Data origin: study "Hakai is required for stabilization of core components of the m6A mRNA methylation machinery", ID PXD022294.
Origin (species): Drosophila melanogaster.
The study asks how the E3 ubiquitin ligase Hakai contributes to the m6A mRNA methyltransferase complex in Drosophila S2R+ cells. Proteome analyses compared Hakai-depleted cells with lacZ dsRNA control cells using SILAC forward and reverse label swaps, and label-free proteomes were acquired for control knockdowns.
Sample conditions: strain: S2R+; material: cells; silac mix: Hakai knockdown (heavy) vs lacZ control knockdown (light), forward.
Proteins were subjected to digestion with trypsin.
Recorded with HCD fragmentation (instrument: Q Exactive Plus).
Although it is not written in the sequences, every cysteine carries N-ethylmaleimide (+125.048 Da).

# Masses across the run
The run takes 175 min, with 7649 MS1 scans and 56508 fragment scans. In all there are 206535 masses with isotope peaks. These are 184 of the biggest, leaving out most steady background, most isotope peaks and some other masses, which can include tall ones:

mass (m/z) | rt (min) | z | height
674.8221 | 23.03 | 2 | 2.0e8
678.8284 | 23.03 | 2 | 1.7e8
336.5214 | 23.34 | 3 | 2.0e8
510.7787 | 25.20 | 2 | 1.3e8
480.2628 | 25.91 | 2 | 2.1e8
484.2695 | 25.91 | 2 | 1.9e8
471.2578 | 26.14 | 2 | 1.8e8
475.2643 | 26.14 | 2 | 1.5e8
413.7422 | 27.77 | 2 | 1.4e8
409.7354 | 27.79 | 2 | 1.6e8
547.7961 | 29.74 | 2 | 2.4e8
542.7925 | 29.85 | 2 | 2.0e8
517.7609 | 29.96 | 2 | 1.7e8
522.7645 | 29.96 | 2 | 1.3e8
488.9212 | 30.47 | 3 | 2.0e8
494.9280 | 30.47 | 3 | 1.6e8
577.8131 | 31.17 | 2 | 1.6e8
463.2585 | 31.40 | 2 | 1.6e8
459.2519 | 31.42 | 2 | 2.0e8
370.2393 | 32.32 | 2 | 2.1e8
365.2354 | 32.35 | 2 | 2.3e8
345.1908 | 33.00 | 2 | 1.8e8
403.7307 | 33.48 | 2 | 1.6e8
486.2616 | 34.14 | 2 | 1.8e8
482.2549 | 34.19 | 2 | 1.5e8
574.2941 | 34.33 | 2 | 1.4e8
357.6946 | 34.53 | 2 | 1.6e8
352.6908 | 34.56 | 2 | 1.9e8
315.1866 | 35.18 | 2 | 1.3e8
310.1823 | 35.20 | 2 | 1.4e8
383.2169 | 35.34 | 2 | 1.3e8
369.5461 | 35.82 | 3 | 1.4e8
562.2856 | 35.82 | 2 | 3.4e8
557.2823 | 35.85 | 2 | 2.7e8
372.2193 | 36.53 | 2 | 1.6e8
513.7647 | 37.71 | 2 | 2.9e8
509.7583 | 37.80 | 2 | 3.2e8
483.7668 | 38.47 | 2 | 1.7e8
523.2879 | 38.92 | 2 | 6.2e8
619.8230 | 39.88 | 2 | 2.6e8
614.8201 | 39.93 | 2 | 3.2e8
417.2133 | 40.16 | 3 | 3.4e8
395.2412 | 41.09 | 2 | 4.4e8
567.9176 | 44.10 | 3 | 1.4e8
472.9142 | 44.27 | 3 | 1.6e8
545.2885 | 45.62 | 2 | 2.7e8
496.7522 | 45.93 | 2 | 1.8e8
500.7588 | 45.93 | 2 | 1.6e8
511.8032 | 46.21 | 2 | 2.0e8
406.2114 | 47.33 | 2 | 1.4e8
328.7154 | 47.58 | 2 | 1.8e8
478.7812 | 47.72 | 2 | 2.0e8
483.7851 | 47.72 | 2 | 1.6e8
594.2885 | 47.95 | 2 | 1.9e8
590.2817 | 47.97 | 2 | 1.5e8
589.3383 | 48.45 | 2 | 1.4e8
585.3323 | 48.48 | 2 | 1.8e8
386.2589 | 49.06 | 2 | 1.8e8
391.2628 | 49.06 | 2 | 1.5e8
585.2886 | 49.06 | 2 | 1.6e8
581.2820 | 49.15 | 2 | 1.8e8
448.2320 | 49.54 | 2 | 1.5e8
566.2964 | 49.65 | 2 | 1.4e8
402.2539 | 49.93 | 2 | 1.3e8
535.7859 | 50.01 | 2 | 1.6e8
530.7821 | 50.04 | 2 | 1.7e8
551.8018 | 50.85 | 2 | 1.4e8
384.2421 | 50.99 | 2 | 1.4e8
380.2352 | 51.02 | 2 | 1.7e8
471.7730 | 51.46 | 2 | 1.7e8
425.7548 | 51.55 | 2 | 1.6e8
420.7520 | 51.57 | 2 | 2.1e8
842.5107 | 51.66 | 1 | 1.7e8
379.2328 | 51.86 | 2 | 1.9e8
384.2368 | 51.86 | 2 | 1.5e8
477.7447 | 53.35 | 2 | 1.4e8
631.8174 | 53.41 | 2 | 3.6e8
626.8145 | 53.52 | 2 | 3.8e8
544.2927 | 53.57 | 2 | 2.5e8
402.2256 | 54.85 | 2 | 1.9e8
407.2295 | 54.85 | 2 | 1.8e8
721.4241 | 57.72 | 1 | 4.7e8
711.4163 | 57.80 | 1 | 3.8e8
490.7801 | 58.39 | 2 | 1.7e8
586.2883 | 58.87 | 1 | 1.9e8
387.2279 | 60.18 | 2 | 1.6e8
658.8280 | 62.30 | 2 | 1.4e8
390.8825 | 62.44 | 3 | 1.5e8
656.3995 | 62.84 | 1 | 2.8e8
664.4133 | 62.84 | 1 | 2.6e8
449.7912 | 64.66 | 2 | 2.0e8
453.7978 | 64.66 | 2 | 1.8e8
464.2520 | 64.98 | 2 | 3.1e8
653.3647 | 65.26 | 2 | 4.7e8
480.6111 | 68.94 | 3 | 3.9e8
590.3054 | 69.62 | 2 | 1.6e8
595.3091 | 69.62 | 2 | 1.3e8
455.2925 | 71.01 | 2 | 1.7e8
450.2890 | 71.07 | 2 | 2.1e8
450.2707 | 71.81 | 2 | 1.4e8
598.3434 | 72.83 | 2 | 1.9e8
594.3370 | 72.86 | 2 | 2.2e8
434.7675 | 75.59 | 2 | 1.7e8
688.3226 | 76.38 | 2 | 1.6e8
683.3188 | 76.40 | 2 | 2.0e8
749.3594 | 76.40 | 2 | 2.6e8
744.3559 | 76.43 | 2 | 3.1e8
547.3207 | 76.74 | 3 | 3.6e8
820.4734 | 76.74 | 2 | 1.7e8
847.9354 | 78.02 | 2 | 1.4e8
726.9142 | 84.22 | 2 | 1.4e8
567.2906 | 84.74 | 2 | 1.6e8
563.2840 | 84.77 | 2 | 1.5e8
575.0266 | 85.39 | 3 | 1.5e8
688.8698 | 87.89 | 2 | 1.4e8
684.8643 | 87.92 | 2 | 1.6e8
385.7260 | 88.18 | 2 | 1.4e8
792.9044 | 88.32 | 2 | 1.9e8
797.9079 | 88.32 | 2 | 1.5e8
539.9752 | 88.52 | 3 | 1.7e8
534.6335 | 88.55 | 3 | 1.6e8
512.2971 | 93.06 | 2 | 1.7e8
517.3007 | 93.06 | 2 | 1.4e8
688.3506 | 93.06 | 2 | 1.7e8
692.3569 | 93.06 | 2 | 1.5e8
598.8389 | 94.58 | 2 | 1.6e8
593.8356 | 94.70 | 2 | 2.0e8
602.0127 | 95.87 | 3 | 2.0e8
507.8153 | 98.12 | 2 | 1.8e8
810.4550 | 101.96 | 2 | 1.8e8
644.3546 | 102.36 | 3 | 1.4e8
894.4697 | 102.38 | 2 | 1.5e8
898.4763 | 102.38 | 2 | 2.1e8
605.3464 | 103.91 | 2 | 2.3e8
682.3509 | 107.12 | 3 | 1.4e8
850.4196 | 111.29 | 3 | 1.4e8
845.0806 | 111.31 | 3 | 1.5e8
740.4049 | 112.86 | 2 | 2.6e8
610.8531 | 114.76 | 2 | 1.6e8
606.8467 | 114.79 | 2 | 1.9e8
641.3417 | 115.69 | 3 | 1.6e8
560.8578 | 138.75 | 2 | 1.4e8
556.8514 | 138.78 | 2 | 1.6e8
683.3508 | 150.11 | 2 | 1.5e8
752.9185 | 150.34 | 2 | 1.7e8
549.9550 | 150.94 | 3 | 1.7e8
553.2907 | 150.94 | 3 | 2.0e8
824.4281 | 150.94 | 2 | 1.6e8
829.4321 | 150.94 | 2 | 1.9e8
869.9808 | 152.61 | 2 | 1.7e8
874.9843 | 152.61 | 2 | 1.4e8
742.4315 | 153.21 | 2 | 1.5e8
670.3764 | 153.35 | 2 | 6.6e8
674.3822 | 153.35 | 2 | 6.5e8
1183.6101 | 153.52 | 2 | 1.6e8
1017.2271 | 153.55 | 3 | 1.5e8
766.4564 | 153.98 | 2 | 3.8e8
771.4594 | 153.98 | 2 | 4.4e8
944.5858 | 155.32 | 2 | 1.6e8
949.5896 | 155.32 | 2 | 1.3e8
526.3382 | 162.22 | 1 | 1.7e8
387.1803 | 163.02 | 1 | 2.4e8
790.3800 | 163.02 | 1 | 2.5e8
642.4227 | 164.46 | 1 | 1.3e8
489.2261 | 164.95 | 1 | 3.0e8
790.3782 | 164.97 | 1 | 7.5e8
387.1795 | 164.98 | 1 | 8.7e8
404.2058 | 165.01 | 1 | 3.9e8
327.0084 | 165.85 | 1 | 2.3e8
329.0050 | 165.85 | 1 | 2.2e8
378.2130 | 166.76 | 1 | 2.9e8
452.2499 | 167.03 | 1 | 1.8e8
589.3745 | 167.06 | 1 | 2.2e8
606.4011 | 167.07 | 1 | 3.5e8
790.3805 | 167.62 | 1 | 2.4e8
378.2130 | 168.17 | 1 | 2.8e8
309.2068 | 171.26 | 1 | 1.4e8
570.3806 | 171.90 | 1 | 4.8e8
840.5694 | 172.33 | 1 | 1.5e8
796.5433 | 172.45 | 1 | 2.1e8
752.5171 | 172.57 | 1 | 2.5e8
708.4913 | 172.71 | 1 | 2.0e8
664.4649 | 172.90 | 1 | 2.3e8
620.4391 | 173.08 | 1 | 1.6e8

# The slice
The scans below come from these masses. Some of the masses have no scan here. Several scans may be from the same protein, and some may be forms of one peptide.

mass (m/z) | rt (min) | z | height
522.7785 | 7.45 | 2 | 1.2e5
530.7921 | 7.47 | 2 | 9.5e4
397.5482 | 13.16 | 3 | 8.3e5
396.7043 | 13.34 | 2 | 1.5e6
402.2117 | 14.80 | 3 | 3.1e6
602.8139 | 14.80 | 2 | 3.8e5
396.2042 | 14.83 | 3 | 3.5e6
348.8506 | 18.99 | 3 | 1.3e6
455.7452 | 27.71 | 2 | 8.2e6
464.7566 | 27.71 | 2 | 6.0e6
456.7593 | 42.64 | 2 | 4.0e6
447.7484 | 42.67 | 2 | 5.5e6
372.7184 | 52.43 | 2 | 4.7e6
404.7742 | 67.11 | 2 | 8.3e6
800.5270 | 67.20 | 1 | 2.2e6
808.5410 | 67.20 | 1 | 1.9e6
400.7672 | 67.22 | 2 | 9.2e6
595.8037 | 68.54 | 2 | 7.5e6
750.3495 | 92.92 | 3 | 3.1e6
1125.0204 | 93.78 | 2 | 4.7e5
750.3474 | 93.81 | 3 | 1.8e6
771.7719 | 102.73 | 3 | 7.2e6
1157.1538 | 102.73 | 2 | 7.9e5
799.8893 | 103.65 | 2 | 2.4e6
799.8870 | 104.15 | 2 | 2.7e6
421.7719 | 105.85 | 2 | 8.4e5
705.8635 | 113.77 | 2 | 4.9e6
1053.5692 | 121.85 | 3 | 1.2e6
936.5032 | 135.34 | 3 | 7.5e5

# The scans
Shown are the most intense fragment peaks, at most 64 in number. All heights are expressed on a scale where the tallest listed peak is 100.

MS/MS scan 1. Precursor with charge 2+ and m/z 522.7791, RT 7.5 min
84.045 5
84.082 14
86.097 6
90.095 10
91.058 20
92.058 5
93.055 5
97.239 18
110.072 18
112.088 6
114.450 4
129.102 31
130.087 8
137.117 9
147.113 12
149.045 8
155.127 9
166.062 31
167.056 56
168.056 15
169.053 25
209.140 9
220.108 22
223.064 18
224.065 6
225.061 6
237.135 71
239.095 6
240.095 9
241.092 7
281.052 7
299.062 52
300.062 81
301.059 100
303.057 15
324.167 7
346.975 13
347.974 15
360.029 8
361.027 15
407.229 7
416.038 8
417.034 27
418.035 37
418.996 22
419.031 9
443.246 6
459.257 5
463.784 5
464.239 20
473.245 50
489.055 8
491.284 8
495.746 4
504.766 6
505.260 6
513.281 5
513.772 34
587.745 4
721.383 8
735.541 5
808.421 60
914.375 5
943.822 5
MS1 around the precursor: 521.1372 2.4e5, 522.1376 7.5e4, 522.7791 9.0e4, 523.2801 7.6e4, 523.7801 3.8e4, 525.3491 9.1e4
Match: VHSGEKPYK
Match confidence: 98%
From: Transcription factor Clamp (Clamp, Q9V9N4)
Fragment matches: 84.045 Imm-E-H2O; 84.082 Imm-K-NH3; 110.072 Imm-H; 129.102 y1-H2O; 130.087 y1-NH3; 147.113 y1; 209.140 a2; 237.135 b2; 324.167 b3; 407.229 y3; 464.239 y8-H2O 2+; 473.245 y8 2+; 513.772 p-H2O 2+; 721.383 y6; 808.421 y7

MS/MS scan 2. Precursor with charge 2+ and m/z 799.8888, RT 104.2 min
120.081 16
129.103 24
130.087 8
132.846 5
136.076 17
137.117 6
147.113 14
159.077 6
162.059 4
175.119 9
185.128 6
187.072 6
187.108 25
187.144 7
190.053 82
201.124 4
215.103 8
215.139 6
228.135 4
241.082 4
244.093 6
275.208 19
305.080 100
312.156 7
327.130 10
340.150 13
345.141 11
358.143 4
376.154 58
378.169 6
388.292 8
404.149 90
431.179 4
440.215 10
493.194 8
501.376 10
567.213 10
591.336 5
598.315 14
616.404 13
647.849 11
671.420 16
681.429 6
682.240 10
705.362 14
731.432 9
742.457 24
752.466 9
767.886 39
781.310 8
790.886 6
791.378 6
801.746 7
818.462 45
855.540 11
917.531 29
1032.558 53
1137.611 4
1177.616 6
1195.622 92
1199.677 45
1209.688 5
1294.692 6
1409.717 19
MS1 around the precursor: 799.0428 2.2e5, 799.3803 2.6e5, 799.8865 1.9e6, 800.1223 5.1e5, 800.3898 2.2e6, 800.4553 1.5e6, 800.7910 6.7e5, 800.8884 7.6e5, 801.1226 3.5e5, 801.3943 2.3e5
Match: [Acetyl]-M[Oxidation]DVYDVSDDLIKK
Match confidence: 99%
From: Protein-lysine N-methyltransferase SMYD4 (Smyd4-4, Q7KMH5)
Fragment matches: 129.103 y1-H2O; 130.087 y1-NH3; 136.076 Imm-Y; 147.113 y1; 162.059 a1; 187.108 int VS; 190.053 b1; 215.103 int DV; 241.082 b2-CH4SO; 275.208 y2; 305.080 b2; 340.150 b3-CH4SO; 376.154 a3; 378.169 int DVY; 388.292 y3; 404.149 b3; 431.179 int SDDL; 493.194 int DVYD; 501.376 y4; 567.213 b4; 598.315 y10 2+; 616.404 y5; 647.849 y11 2+; 682.240 b5; 705.362 y12 2+; 731.432 y6; 767.886 p-CH4SO 2+; 781.310 b6; 790.886 p-H2O 2+; 791.378 p-NH3 2+; 818.462 y7; 917.531 y8; 1032.558 y9; 1177.616 y10-H2O; 1195.622 y10; 1294.692 y11; 1409.717 y12

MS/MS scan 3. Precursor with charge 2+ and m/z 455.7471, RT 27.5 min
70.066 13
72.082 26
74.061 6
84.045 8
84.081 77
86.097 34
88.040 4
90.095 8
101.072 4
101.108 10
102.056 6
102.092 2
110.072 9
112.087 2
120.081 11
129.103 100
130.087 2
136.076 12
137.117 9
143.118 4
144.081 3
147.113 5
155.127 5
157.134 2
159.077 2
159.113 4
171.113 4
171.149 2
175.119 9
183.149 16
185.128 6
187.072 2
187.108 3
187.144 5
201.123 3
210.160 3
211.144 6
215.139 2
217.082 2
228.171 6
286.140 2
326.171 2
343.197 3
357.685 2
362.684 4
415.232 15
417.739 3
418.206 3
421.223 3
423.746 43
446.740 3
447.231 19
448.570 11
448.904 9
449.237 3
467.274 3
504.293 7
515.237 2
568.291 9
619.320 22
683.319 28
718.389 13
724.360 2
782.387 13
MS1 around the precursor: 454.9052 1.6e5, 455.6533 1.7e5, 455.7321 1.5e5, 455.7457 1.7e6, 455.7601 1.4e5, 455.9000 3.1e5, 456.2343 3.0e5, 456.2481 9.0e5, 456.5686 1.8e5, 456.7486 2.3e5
Match: KVDFVM[Oxidation]R
Match confidence: 99%
From: Protein-lysine N-methyltransferase SMYD4 (Smyd4-4, Q7KMH5)
Fragment matches: 72.082 Imm-V; 84.081 Imm-K-NH3; 88.040 Imm-D; 101.108 a1; 112.087 Imm-R-NH3; 120.081 Imm-F; 175.119 y1; 210.160 b2-H2O; 211.144 b2-NH3; 228.171 b2; 326.171 b3-NH3; 343.197 b3; 421.223 y3; 423.746 p-CH4SO 2+; 446.740 p-H2O 2+; 447.231 p-NH3 2+; 504.293 y4-CH4SO; 568.291 y4; 619.320 y5-CH4SO; 683.319 y5; 718.389 y6-CH4SO; 782.387 y6

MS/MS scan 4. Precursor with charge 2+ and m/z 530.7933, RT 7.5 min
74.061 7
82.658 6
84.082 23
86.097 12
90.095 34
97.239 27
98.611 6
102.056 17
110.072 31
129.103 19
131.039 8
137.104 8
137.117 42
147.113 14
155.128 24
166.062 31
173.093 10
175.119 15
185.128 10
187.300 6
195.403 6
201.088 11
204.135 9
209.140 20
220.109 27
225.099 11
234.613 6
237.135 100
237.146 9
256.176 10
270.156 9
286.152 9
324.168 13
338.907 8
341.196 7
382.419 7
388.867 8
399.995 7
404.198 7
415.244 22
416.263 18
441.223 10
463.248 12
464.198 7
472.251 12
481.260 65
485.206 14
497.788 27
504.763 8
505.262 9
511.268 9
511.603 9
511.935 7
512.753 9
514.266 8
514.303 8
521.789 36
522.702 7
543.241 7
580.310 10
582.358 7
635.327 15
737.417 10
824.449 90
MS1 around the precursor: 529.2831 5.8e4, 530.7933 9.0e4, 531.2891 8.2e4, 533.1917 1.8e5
Compared with scan 1, this peptide measures about 16.03 Da heavier. The peaks in common include scan 1's b2 and b3. Shifted by that mass, divided by the ion's charge: that scan's y6 to 737.417, y7 to 824.449, y8 2+ to 481.260.
Match: VHSGEK[Label:13C(6)15N(2)]PYK[Label:13C(6)15N(2)]
Match confidence: 99%
From: Transcription factor Clamp (Clamp, Q9V9N4)
Fragment matches: 102.056 Imm-E; 110.072 Imm-H; 137.117 y1-H2O; 155.128 y1; 209.140 a2; 237.135 b2; 324.168 b3; 415.244 y3; 472.251 y8-H2O 2+; 481.260 y8 2+; 521.789 p-H2O 2+; 737.417 y6; 824.449 y7

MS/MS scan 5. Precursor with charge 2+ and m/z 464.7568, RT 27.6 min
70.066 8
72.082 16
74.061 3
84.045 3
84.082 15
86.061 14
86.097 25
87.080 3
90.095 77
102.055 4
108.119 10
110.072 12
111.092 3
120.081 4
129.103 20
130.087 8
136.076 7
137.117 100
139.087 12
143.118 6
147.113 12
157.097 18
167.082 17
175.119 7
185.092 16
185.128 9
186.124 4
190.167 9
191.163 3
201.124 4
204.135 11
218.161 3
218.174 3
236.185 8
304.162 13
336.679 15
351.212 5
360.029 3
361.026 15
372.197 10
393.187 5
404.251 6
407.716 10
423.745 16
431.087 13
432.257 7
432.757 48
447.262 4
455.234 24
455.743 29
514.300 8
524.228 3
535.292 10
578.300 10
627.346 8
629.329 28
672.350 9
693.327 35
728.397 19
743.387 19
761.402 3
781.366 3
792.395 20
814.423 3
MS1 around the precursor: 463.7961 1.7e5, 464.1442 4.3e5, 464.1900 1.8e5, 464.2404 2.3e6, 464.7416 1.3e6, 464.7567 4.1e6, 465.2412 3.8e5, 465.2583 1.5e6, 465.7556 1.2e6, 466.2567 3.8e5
Match: K[Label:13C(6)15N(2)]VDFVM[Oxidation]R[Label:13C(6)15N(4)]
Match confidence: 65%
From: Protein-lysine N-methyltransferase SMYD4 (Smyd4-4, Q7KMH5), if the peptide is right
Fragment matches: 72.082 Imm-V; 120.081 Imm-F; 185.128 y1; 218.174 b2-H2O; 236.185 b2; 351.212 b3; 432.757 p-CH4SO 2+; 514.300 y4-CH4SO; 578.300 y4; 629.329 y5-CH4SO; 693.327 y5; 728.397 y6-CH4SO; 792.395 y6

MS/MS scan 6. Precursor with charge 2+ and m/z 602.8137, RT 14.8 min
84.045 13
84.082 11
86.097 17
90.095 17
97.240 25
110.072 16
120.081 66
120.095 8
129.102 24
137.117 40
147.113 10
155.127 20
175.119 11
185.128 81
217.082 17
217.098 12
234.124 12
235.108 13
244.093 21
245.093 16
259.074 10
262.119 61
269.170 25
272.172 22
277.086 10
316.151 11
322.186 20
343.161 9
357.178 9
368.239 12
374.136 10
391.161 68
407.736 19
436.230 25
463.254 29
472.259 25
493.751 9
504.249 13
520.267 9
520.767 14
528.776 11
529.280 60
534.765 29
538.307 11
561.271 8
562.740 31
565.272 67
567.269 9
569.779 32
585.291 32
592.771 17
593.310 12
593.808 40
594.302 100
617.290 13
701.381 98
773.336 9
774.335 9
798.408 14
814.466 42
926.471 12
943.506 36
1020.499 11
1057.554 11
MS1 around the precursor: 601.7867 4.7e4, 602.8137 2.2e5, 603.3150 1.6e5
Match: FNELK[Label:13C(6)15N(2)]ENHR[Label:13C(6)15N(4)]
Match confidence: 99%
From: Protein-lysine N-methyltransferase SMYD4 (Smyd4-4, Q7KMH5)
Fragment matches: 84.045 Imm-E-H2O; 86.097 Imm-L/I; 110.072 Imm-H; 120.081 Imm-F; 185.128 y1; 234.124 a2; 244.093 int NE; 245.093 b2-NH3; 262.119 b2; 322.186 y2; 357.178 int NEL; 374.136 b3-NH3; 391.161 b3; 407.736 y6 2+; 436.230 y3; 463.254 y7-H2O 2+; 472.259 y7 2+; 504.249 b4; 520.767 y8-NH3 2+; 529.280 y8 2+; 565.272 y4; 593.808 p-H2O 2+; 594.302 p-NH3 2+; 701.381 y5; 814.466 y6; 943.506 y7; 1020.499 b8; 1057.554 y8

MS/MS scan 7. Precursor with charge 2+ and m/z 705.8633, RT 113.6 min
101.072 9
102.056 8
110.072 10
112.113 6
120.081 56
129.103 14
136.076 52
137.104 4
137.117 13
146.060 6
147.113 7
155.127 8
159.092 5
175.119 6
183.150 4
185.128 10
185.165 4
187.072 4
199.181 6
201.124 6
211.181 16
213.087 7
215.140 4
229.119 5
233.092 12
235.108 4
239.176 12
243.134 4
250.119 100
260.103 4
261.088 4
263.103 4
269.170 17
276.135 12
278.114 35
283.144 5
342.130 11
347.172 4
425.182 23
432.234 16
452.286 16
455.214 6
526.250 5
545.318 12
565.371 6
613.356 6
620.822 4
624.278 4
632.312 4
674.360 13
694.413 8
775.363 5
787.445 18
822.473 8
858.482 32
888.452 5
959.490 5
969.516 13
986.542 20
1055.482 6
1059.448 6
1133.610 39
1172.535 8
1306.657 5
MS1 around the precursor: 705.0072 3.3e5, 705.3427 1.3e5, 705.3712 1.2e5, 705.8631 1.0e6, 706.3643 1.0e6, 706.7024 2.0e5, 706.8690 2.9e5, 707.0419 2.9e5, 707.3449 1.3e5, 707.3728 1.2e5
Match: NYFQALELYNK[Label:13C(6)15N(2)]
Match confidence: 99%
From: Protein-lysine N-methyltransferase SMYD4 (Smyd4-4, Q7KMH5)
Fragment matches: 101.072 Imm-Q; 102.056 Imm-E; 120.081 Imm-F; 136.076 Imm-Y; 137.117 y1-H2O; 155.127 y1; 185.128 int AL; 215.140 int LE-CO; 243.134 int LE; 250.119 a2; 260.103 b2-H2O; 261.088 b2-NH3; 269.170 y2; 276.135 int FQ; 278.114 b2; 347.172 int FQA; 425.182 b3; 432.234 y3; 545.318 y4; 624.278 b5; 674.360 y5; 787.445 y6; 858.482 y7; 969.516 y8-NH3; 986.542 y8; 1133.610 y9

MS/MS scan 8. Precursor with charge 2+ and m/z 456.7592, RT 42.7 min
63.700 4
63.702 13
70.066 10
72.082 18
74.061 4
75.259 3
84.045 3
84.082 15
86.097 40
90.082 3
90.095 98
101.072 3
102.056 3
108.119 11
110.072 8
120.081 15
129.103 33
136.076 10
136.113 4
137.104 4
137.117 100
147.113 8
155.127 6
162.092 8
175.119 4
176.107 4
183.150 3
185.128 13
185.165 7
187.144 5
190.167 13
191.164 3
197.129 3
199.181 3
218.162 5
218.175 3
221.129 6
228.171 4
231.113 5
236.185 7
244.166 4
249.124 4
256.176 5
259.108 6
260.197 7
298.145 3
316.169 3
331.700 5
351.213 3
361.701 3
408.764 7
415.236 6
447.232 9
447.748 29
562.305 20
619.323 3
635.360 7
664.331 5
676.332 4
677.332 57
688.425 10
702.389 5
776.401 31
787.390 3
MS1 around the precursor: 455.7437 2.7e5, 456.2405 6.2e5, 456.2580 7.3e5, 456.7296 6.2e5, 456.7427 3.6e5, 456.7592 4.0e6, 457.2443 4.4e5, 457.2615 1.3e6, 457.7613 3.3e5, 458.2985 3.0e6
Match: K[Label:13C(6)15N(2)]VDFVMR[Label:13C(6)15N(4)]
Match confidence: 99%
From: Protein-lysine N-methyltransferase SMYD4 (Smyd4-4, Q7KMH5)
Fragment matches: 72.082 Imm-V; 120.081 Imm-F; 185.128 y1; 218.175 b2-H2O; 236.185 b2; 316.169 y2; 351.213 b3; 415.236 y3; 562.305 y4; 677.332 y5; 776.401 y6

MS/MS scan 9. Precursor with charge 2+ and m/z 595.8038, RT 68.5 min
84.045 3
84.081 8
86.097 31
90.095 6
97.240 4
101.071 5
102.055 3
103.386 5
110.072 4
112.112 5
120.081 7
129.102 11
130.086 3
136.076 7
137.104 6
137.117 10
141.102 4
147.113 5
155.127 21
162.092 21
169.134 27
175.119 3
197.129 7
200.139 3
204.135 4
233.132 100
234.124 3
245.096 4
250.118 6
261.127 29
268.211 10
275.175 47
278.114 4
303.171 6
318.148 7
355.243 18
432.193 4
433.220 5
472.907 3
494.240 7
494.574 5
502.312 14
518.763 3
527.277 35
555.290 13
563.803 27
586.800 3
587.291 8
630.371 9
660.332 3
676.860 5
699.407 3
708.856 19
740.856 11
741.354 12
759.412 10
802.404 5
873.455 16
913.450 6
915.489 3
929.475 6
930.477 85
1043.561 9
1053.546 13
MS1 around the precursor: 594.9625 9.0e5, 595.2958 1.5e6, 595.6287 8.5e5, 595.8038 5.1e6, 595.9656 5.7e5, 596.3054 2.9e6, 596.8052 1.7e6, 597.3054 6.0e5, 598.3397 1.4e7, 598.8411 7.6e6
Match: M[Oxidation]LGNEQFSLK[Label:13C(6)15N(2)]
Match confidence: 99%
From: Protein-lysine N-methyltransferase SMYD4 (Smyd4-4, Q7KMH5)
Fragment matches: 84.045 Imm-E-H2O; 86.097 Imm-L/I; 101.071 Imm-Q; 102.055 Imm-E; 120.081 Imm-F; 137.117 y1-H2O; 155.127 y1; 197.129 b2-CH4SO; 233.132 a2; 261.127 b2; 268.211 y2; 318.148 b3; 355.243 y3; 432.193 b4; 502.312 y4; 563.803 p-CH4SO 2+; 586.800 p-H2O 2+; 587.291 p-NH3 2+; 630.371 y5; 759.412 y6; 873.455 y7; 913.450 y8-NH3; 930.477 y8; 1043.561 y9

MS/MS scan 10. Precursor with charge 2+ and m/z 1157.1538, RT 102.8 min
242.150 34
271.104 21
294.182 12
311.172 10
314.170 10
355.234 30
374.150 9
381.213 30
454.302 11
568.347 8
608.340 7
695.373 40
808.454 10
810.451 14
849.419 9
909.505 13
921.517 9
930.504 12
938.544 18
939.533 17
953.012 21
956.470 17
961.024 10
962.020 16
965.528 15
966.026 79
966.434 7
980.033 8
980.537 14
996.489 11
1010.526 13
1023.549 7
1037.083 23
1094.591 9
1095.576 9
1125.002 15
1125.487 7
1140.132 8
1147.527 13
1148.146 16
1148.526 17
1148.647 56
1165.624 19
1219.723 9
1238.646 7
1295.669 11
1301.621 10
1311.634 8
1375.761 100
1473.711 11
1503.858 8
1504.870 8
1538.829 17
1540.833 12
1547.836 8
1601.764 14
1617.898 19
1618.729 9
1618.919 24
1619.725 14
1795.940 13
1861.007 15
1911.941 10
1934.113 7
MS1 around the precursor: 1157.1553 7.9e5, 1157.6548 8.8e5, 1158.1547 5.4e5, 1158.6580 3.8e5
Match: IQIVNQNKPIAANTISNISFK
Match confidence: 99%
From: Transcription factor Clamp (Clamp, Q9V9N4)
Fragment matches: 242.150 b2; 294.182 y2; 355.234 b3; 381.213 y3; 454.302 b4; 568.347 b5; 608.340 y5; 695.373 y6; 808.454 y7; 810.451 b7; 909.505 y8; 921.517 b8-NH3; 930.504 y17 2+; 938.544 b8; 980.033 y18 2+; 980.537 y18 2+ isotope; 1023.549 y9; 1094.591 y10; 1148.146 p-H2O 2+; 1148.647 p-NH3 2+; 1165.624 y11; 1219.723 b11; 1375.761 y13; 1503.858 y14; 1504.870 y14 isotope; 1617.898 y15; 1618.919 b15

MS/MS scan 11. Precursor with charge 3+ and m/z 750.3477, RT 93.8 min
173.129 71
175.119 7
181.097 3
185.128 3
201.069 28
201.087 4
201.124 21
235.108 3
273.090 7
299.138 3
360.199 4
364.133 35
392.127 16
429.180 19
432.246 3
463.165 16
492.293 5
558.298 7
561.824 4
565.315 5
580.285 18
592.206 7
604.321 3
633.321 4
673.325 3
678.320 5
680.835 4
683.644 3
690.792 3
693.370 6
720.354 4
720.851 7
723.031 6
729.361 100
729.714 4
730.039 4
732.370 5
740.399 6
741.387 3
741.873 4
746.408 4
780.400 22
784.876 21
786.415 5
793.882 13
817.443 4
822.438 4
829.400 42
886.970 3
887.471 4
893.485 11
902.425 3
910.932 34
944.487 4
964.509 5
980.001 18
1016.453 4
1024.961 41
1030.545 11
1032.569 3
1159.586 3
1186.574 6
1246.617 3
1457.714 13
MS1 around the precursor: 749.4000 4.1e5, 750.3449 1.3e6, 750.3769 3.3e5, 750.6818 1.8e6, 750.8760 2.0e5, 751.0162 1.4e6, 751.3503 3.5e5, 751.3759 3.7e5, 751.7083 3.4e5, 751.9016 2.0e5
Match: SICYAEPNSEHLSIGYANR
Match confidence: 99%
From: Protein-lysine N-methyltransferase SMYD4 (Smyd4-4, Q7KMH5)
Fragment matches: 173.129 a2; 175.119 y1; 201.087 int AE; 201.124 b2; 235.108 int YA; 299.138 int PNS; 360.199 y3; 364.133 int CY-CO; 392.127 int CY; 429.180 b3; 463.165 int CYA; 580.285 y5; 592.206 int CYAE; 678.320 int PNSEHL; 680.835 y12 2+; 683.644 y17 3+; 693.370 y6; 720.354 y13-H2O 2+; 720.851 y13-NH3 2+; 729.361 y13 2+; 780.400 y7; 784.876 y14-H2O 2+; 793.882 y14 2+; 829.400 y15 2+; 893.485 y8; 902.425 y16-NH3 2+; 910.932 y16 2+; 1016.453 y17-NH3 2+; 1024.961 y17 2+; 1030.545 y9; 1159.586 y10; 1246.617 y11; 1457.714 y13

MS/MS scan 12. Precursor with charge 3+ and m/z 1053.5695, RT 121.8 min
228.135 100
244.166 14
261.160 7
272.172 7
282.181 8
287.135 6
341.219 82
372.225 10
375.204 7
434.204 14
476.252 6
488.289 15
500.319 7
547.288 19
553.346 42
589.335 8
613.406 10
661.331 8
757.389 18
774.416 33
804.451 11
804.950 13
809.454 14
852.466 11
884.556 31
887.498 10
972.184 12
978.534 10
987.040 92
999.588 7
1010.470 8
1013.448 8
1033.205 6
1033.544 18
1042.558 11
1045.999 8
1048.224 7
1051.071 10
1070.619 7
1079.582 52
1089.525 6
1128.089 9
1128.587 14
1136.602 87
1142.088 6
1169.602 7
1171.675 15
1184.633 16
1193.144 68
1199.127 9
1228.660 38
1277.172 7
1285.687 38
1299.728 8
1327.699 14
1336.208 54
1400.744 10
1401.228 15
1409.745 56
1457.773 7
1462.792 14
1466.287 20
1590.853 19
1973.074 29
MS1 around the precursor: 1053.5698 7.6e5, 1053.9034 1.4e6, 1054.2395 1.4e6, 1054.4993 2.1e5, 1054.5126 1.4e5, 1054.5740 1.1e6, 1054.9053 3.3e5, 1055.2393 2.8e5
Match: NIIFTNAINGQPATIQYQTADGTILKQPK
Match confidence: 99%
From: Transcription factor Clamp (Clamp, Q9V9N4)
Fragment matches: 228.135 b2; 244.166 y2; 261.160 int IF; 287.135 int TNA; 341.219 b3; 372.225 y3; 434.204 int FTNA; 476.252 int IFTN; 488.289 b4; 500.319 y4; 589.335 b5; 613.406 y5; 757.389 b7-NH3; 774.416 b7; 852.466 y15 2+; 884.556 y8; 887.498 b8; 978.534 y18-NH3 2+; 987.040 y18 2+; 999.588 y9; 1042.558 y19-NH3 2+; 1051.071 y19 2+; 1070.619 y10; 1079.582 y20 2+; 1128.089 y21-NH3 2+; 1128.587 y21-NH3 2+ isotope; 1136.602 y21 2+; 1169.602 b11-NH3; 1171.675 y11; 1184.633 y22-NH3 2+; 1193.144 y22 2+; 1228.660 y23 2+; 1277.172 y24-NH3 2+; 1285.687 y24 2+; 1299.728 y12; 1327.699 y25-NH3 2+; 1336.208 y25 2+; 1400.744 y26-H2O 2+; 1401.228 y26-NH3 2+; 1409.745 y26 2+; 1457.773 y27-NH3 2+; 1462.792 y13; 1466.287 y27 2+; 1590.853 y14; 1973.074 y18

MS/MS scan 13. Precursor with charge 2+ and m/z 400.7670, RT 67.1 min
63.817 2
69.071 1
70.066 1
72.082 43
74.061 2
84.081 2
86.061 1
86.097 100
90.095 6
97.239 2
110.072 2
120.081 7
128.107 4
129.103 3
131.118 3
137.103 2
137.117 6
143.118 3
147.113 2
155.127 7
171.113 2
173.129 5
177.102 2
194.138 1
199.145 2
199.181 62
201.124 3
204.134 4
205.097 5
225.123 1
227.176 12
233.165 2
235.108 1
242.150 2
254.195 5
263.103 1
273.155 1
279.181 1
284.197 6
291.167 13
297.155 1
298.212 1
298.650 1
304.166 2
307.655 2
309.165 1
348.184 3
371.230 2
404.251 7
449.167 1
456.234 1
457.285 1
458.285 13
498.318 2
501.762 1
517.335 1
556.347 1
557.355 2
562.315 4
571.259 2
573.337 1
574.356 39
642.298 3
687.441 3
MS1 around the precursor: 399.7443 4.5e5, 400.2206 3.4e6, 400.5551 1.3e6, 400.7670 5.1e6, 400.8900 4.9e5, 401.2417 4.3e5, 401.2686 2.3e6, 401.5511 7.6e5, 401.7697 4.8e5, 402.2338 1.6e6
Match: LIGIISGK
Match confidence: 99%
From: Protein-lysine N-methyltransferase SMYD4 (Smyd4-4, Q7KMH5)
Fragment matches: 84.081 Imm-K-NH3; 86.097 Imm-L/I; 129.103 y1-H2O; 143.118 int IG-CO; 147.113 y1; 171.113 int IG; 173.129 int IS-CO; 199.181 a2; 201.124 int IS; 204.134 y2; 227.176 b2; 273.155 y3-H2O; 284.197 b3; 291.167 y3; 371.230 int GIIS; 404.251 y4; 517.335 y5; 556.347 y6-H2O; 574.356 y6; 687.441 y7

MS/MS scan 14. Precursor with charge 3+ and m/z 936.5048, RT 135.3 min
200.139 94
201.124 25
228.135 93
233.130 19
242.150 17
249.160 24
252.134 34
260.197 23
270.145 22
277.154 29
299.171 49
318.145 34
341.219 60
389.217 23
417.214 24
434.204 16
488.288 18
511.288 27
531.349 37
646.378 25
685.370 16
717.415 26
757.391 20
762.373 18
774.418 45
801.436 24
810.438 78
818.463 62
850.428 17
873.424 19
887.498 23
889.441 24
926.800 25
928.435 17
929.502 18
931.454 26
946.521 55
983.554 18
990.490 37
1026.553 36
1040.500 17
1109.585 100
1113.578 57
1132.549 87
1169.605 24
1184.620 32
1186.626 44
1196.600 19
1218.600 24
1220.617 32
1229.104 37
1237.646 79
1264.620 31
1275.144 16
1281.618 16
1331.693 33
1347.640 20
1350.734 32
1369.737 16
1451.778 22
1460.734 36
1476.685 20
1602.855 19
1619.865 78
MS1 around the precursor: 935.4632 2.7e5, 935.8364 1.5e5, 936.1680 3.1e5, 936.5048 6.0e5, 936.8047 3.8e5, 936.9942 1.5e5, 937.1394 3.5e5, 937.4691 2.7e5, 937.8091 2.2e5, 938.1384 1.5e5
Match: NIIFTNAINGQPATIQYQTADGTILK with an M+2 precursor
Match confidence: 99%
From: Transcription factor Clamp (Clamp, Q9V9N4)
Fragment matches: 200.139 a2; 228.135 b2; 242.150 int IQ; 252.134 int PAT-H2O; 260.197 y2; 270.145 int PAT; 299.171 int NAI; 341.219 b3; 434.204 int FTNA; 488.288 b4; 511.288 int PATIQ; 531.349 y5; 646.378 y6; 685.370 b6-H2O; 717.415 y7; 757.391 b7-NH3; 774.418 b7; 801.436 y8-NH3; 810.438 y15 2+; 818.463 y8; 887.498 b8; 929.502 y9-NH3; 946.521 y9; 1109.585 y10; 1169.605 b11-NH3; 1186.626 b11; 1220.617 y11-NH3; 1237.646 y11; 1350.734 y12; 1451.778 y13; 1619.865 y15

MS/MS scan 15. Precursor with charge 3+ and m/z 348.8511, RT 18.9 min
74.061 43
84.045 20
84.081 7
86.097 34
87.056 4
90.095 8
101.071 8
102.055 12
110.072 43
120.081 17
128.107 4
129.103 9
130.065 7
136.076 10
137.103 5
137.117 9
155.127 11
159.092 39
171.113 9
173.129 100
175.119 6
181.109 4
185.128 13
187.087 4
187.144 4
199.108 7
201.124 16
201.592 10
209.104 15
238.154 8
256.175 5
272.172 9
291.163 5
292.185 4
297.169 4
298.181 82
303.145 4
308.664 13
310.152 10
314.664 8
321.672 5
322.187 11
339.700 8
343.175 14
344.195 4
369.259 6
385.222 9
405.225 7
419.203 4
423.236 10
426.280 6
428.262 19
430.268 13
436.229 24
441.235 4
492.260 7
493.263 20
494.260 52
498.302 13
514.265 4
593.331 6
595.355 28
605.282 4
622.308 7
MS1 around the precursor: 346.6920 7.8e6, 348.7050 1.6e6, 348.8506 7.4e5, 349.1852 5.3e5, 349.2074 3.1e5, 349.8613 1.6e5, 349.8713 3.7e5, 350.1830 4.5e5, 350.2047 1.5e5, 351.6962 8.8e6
Match: HATLWNHR[Label:13C(6)15N(4)]
Match confidence: 90%
From: Transcription factor Clamp (Clamp, Q9V9N4)
Fragment matches: 74.061 Imm-T; 86.097 Imm-L/I; 87.056 Imm-N; 110.072 Imm-H; 159.092 Imm-W; 181.109 a2; 185.128 y1; 209.104 b2; 303.145 y4-NH3 2+; 310.152 b3; 322.187 y2; 343.175 p-NH3 3+; 405.225 b4-H2O; 419.203 y3-NH3; 423.236 b4; 436.229 y3; 605.282 y4-NH3; 622.308 y4

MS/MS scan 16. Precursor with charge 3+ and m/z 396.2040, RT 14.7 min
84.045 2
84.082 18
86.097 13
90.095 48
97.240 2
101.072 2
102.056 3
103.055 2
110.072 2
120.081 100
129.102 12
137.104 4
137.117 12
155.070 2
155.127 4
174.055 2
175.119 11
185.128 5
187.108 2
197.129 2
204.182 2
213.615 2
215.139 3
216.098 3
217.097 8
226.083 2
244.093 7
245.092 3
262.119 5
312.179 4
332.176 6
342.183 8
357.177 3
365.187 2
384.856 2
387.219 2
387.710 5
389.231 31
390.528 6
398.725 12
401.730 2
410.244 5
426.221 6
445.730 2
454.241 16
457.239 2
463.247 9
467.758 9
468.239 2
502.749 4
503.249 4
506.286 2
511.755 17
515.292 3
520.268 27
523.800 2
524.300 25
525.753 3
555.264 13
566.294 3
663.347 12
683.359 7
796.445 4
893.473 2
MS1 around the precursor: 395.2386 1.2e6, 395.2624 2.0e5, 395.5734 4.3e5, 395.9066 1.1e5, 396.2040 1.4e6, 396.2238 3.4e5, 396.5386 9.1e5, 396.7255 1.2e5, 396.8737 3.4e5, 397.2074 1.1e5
Compared with scan 6, the neutral mass is about 18.02 Da lighter. The peaks in common include that scan's b2. Moved by the same mass, divided by the ion's charge: that scan's y5 to 683.359, y6 to 796.445, y6 2+ to 398.725, y7 2+ to 463.247, y8 2+ to 520.268.
Match: FNELKENHR
Match confidence: 99%
From: Protein-lysine N-methyltransferase SMYD4 (Smyd4-4, Q7KMH5)
Fragment matches: 84.045 Imm-E-H2O; 84.082 Imm-K-NH3; 86.097 Imm-L/I; 102.056 Imm-E; 110.072 Imm-H; 120.081 Imm-F; 175.119 y1; 213.615 y3 2+; 216.098 int NE-CO; 226.083 int NE-H2O; 244.093 int NE; 245.092 b2-NH3; 262.119 b2; 312.179 y2; 342.183 y5 2+; 357.177 int NEL; 390.528 p-NH3 3+; 398.725 y6 2+; 426.221 y3; 454.241 y7-H2O 2+; 463.247 y7 2+; 511.755 y8-NH3 2+; 520.268 y8 2+; 555.264 y4; 683.359 y5; 796.445 y6

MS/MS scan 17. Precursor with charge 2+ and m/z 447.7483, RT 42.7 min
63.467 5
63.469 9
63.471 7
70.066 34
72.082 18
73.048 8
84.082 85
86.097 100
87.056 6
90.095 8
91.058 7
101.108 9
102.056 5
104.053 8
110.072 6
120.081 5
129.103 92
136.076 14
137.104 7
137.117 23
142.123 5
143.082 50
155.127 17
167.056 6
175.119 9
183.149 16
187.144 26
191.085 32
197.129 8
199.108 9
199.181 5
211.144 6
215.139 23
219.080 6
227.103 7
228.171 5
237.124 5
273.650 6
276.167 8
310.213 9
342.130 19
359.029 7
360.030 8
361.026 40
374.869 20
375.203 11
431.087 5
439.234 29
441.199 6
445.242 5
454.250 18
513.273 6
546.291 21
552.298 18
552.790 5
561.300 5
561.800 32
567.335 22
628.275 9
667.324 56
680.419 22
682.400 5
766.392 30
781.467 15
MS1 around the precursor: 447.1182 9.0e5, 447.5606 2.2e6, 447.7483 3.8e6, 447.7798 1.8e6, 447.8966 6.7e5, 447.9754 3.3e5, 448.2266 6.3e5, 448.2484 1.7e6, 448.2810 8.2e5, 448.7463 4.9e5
Against scan 3, the neutral mass is about 16.00 Da lighter. Recurring here: scan 3's b2 and y1. Moved by the same mass: that scan's y4 to 552.298, y5 to 667.324, y6 to 766.392.
Match: KVDFVMR
Match confidence: 98%
From: Protein-lysine N-methyltransferase SMYD4 (Smyd4-4, Q7KMH5)
Fragment matches: 72.082 Imm-V; 84.082 Imm-K-NH3; 101.108 a1; 104.053 Imm-M; 120.081 Imm-F; 175.119 y1; 211.144 b2-NH3; 228.171 b2; 237.124 b4-NH3 2+; 439.234 p-NH3 2+; 552.298 y4; 667.324 y5; 766.392 y6

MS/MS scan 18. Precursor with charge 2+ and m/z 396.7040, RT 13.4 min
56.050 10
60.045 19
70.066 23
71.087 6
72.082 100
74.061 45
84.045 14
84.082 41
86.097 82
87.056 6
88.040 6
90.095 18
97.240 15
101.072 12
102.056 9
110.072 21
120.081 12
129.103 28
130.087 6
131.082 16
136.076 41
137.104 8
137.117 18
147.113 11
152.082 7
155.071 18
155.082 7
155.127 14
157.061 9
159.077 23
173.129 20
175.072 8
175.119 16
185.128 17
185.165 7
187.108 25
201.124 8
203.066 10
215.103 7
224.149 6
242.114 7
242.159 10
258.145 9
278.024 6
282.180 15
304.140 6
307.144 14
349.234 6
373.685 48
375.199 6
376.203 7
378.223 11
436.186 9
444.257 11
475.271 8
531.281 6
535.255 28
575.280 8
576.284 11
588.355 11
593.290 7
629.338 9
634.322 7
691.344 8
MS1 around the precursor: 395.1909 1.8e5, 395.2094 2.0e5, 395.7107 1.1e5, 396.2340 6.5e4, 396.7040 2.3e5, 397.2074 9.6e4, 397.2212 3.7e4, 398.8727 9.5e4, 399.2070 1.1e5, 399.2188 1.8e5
Match: YGQTAPR
Match confidence: 90%
From: Transcription factor Clamp (Clamp, Q9V9N4)
Fragment matches: 70.066 Imm-P; 74.061 Imm-T; 84.045 Imm-Q-NH3; 101.072 Imm-Q; 136.076 Imm-Y; 175.119 y1; 444.257 y4; 629.338 y6

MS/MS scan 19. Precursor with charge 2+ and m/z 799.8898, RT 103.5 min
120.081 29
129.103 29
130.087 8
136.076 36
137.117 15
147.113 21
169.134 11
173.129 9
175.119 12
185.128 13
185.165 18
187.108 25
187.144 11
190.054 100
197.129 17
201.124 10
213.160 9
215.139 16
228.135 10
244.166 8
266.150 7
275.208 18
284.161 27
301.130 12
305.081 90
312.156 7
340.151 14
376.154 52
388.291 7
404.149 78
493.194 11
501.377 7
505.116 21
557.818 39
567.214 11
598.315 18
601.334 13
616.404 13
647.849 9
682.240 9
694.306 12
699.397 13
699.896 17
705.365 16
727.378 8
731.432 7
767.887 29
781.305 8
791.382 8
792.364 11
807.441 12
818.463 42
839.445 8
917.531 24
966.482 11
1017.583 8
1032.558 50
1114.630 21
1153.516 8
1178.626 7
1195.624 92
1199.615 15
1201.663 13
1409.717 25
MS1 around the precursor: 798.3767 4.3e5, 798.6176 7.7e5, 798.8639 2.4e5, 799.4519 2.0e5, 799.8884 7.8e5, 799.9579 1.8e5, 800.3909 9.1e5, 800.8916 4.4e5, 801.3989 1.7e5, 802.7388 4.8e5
Same precursor as scan 2. Recurring here: scan 2's y7, y8, y9, y10, y10 2+, y11 2+, y12 and y12 2+.
Match: [Acetyl]-M[Oxidation]DVYDVSDDLIKK
Match confidence: 99%
From: Protein-lysine N-methyltransferase SMYD4 (Smyd4-4, Q7KMH5)
Fragment matches: 129.103 y1-H2O; 130.087 y1-NH3; 136.076 Imm-Y; 147.113 y1; 187.108 int VS; 190.054 b1; 275.208 y2; 305.081 b2; 340.151 b3-CH4SO; 376.154 a3; 388.291 y3; 404.149 b3; 493.194 int DVYD; 501.377 y4; 567.214 b4; 598.315 y10 2+; 616.404 y5; 647.849 y11 2+; 682.240 b5; 705.365 y12 2+; 731.432 y6; 767.887 p-CH4SO 2+; 781.305 b6; 818.463 y7; 917.531 y8; 1032.558 y9; 1195.624 y10; 1409.717 y12

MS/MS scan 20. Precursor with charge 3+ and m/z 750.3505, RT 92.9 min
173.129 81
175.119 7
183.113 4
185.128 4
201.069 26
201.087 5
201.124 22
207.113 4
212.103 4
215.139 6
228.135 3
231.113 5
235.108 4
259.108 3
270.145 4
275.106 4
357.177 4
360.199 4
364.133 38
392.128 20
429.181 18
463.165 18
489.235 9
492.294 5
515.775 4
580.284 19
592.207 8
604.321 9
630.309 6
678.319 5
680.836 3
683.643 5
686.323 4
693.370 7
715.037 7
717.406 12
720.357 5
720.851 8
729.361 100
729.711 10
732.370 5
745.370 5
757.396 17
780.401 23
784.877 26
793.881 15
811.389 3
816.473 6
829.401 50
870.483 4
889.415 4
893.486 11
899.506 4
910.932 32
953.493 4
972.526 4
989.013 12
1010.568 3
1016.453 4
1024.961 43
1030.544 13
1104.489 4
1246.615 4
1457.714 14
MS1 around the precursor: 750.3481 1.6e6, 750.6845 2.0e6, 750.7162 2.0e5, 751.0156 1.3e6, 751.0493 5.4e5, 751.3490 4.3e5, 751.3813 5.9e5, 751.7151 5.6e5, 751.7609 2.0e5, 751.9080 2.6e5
The same precursor as scan 11. The peaks in common include scan 11's y12 2+, y13, y13 2+, y14 2+, y15 2+, y16 2+, y17 2+ and y17 3+.
Match: SICYAEPNSEHLSIGYANR
Match confidence: 99%
From: Protein-lysine N-methyltransferase SMYD4 (Smyd4-4, Q7KMH5)
Fragment matches: 173.129 a2; 175.119 y1; 183.113 b2-H2O; 201.087 int AE; 201.124 b2; 207.113 int YA-CO; 212.103 int PN; 235.108 int YA; 360.199 y3; 364.133 int CY-CO; 392.128 int CY; 429.181 b3; 463.165 int CYA; 515.775 y9 2+; 580.284 y5; 592.207 int CYAE; 678.319 int PNSEHL; 680.836 y12 2+; 683.643 y17 3+; 693.370 y6; 720.357 y13-H2O 2+; 720.851 y13-NH3 2+; 729.361 y13 2+; 780.401 y7; 784.877 y14-H2O 2+; 793.881 y14 2+; 829.401 y15 2+; 893.486 y8; 910.932 y16 2+; 1016.453 y17-NH3 2+; 1024.961 y17 2+; 1030.544 y9; 1246.615 y11; 1457.714 y13

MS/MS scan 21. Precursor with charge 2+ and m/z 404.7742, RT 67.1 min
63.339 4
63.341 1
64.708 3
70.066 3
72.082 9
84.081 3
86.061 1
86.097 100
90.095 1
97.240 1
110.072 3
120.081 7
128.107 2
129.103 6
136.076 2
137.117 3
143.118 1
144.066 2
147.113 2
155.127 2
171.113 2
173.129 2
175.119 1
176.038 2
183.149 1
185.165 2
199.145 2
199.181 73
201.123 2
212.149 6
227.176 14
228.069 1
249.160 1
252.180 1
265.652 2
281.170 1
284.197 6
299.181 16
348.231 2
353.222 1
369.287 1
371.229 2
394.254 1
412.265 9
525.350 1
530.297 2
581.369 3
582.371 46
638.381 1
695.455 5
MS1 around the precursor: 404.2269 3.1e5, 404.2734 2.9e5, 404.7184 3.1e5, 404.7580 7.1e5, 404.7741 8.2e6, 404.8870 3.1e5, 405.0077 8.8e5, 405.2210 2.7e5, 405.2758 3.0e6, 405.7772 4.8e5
Compared with scan 13, this peptide measures about 8.01 Da heavier. Recurring here: that scan's b2 and b3. Moved by the same mass: that scan's y1 to 155.127, y2 to 212.149, y3 to 299.181, y4 to 412.265, y5 to 525.350.
Match: LIGIISGK[Label:13C(6)15N(2)]
Match confidence: 99%
From: Protein-lysine N-methyltransferase SMYD4 (Smyd4-4, Q7KMH5)
Fragment matches: 86.097 Imm-L/I; 137.117 y1-H2O; 143.118 int IG-CO; 155.127 y1; 171.113 int IG; 173.129 int IS-CO; 199.181 a2; 201.123 int IS; 212.149 y2; 227.176 b2; 281.170 y3-H2O; 284.197 b3; 299.181 y3; 348.231 y7 2+; 371.229 int GIIS; 394.254 y4-H2O; 412.265 y4; 525.350 y5; 582.371 y6; 695.455 y7

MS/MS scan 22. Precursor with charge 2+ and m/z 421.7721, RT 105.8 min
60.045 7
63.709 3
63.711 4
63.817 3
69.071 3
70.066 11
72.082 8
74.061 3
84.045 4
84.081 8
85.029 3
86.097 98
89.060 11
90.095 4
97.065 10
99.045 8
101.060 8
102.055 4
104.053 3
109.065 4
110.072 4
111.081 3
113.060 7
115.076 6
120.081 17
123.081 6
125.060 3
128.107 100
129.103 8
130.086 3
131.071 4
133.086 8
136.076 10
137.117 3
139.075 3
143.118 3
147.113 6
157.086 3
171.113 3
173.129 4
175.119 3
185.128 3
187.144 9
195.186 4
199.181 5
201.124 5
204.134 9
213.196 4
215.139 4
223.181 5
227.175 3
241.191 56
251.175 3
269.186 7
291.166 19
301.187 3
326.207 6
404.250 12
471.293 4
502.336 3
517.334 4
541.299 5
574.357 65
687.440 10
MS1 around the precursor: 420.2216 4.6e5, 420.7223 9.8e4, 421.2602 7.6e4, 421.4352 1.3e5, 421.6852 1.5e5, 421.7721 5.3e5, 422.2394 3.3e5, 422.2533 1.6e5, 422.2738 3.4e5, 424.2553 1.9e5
Compared with scan 13, this peptide measures about 42.01 Da heavier. The peaks in common include that scan's y1, y2, y3, y4, y5, y6 and y7. Shifted by that mass: that scan's b2 to 269.186, b3 to 326.207.
Match: [Acetyl]-LIGIISGK
Match confidence: 99%
From: Protein-lysine N-methyltransferase SMYD4 (Smyd4-4, Q7KMH5)
Fragment matches: 60.045 Imm-S; 84.081 Imm-K-NH3; 86.097 Imm-L/I; 128.107 a1; 129.103 y1-H2O; 130.086 y1-NH3; 143.118 int IG-CO; 147.113 y1; 171.113 int IG; 173.129 int IS-CO; 199.181 int II-CO; 201.124 int IS; 204.134 y2; 227.175 int II; 241.191 a2; 251.175 b2-H2O; 269.186 b2; 291.166 y3; 326.207 b3; 404.250 y4; 517.334 y5; 574.357 y6; 687.440 y7

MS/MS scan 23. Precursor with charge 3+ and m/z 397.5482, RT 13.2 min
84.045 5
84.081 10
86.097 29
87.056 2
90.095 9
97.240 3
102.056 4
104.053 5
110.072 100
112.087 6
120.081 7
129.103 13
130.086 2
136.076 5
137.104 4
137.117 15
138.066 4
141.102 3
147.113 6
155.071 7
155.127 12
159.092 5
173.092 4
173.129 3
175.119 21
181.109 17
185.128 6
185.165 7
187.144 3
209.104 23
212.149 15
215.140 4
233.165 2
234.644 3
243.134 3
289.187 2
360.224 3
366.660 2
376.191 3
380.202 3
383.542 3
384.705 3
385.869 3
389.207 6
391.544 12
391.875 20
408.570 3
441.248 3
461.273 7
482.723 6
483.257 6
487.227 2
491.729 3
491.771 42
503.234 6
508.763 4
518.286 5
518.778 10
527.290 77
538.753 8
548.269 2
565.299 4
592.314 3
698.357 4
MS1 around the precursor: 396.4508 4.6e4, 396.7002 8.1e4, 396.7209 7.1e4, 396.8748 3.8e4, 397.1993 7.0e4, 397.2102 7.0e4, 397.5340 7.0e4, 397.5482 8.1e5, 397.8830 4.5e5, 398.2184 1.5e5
Match: HATLWNHRR
Match confidence: 99%
From: Transcription factor Clamp (Clamp, Q9V9N4)
Fragment matches: 86.097 Imm-L/I; 87.056 Imm-N; 110.072 Imm-H; 112.087 Imm-R-NH3; 159.092 Imm-W; 173.092 int AT; 175.119 y1; 181.109 a2; 187.144 int TL-CO; 209.104 b2; 215.140 int TL; 234.644 y3 2+; 376.191 y5-NH3 2+; 384.705 y5 2+; 391.544 p-H2O 3+; 391.875 p-NH3 3+; 441.248 y6 2+; 483.257 y7-NH3 2+; 491.771 y7 2+; 508.763 b8 2+; 518.286 y8-H2O 2+; 518.778 y8-NH3 2+; 527.290 y8 2+; 565.299 y4-NH3

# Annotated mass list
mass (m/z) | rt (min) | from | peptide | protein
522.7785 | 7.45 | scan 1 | VHSGEKPYK | Clamp
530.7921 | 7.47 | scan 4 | VHSGEK[Label:13C(6)15N(2)]PYK[Label:13C(6)15N(2)] | Clamp
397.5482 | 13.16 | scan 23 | HATLWNHRR | Clamp
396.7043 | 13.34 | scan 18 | YGQTAPR | Clamp
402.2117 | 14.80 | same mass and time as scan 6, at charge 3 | FNELK[Label:13C(6)15N(2)]ENHR[Label:13C(6)15N(4)] | Smyd4-4
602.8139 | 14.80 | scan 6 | FNELK[Label:13C(6)15N(2)]ENHR[Label:13C(6)15N(4)] | Smyd4-4
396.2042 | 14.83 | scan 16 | FNELKENHR | Smyd4-4
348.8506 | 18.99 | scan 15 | HATLWNHR[Label:13C(6)15N(4)] | Clamp
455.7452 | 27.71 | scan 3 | KVDFVM[Oxidation]R | Smyd4-4
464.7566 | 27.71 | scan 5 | K[Label:13C(6)15N(2)]VDFVM[Oxidation]R[Label:13C(6)15N(4)] (uncertain) | Smyd4-4, if the peptide is right
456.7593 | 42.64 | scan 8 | K[Label:13C(6)15N(2)]VDFVMR[Label:13C(6)15N(4)] | Smyd4-4
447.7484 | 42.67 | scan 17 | KVDFVMR | Smyd4-4
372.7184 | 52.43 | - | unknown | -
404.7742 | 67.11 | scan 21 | LIGIISGK[Label:13C(6)15N(2)] | Smyd4-4
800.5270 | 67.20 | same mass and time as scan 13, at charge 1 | LIGIISGK | Smyd4-4
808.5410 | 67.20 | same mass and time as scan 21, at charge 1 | LIGIISGK[Label:13C(6)15N(2)] | Smyd4-4
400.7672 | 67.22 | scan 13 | LIGIISGK | Smyd4-4
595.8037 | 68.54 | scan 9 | M[Oxidation]LGNEQFSLK[Label:13C(6)15N(2)] | Smyd4-4
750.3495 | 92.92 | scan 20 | SICYAEPNSEHLSIGYANR | Smyd4-4
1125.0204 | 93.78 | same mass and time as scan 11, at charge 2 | SICYAEPNSEHLSIGYANR | Smyd4-4
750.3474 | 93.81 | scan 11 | SICYAEPNSEHLSIGYANR | Smyd4-4
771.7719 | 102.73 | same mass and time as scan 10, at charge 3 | IQIVNQNKPIAANTISNISFK | Clamp
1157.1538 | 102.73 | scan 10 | IQIVNQNKPIAANTISNISFK | Clamp
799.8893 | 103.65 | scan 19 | [Acetyl]-M[Oxidation]DVYDVSDDLIKK | Smyd4-4
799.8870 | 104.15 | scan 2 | [Acetyl]-M[Oxidation]DVYDVSDDLIKK | Smyd4-4
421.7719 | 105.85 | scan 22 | [Acetyl]-LIGIISGK | Smyd4-4
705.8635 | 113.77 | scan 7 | NYFQALELYNK[Label:13C(6)15N(2)] | Smyd4-4
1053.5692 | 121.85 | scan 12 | NIIFTNAINGQPATIQYQTADGTILKQPK | Clamp
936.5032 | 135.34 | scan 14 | NIIFTNAINGQPATIQYQTADGTILK with an M+2 precursor | Clamp

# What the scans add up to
- Scans 1, 4, 10, 12, 14, 15, 18 and 23: 7 peptides of Transcription factor Clamp (Clamp, Q9V9N4). These scans cover residues 7-35, 108-128, 456-464, 493-501 and 525-531 of its 561 residues.
- Scans 2, 3, 6, 7, 8, 9, 11, 13, 16, 17, 19, 20, 21 and 22: 7 peptides of Protein-lysine N-methyltransferase SMYD4 (Smyd4-4, Q7KMH5). These scans cover residues 1-13, 19-42, 73-82 and 85-114 of its 573 residues. Scan 5 may belong here too.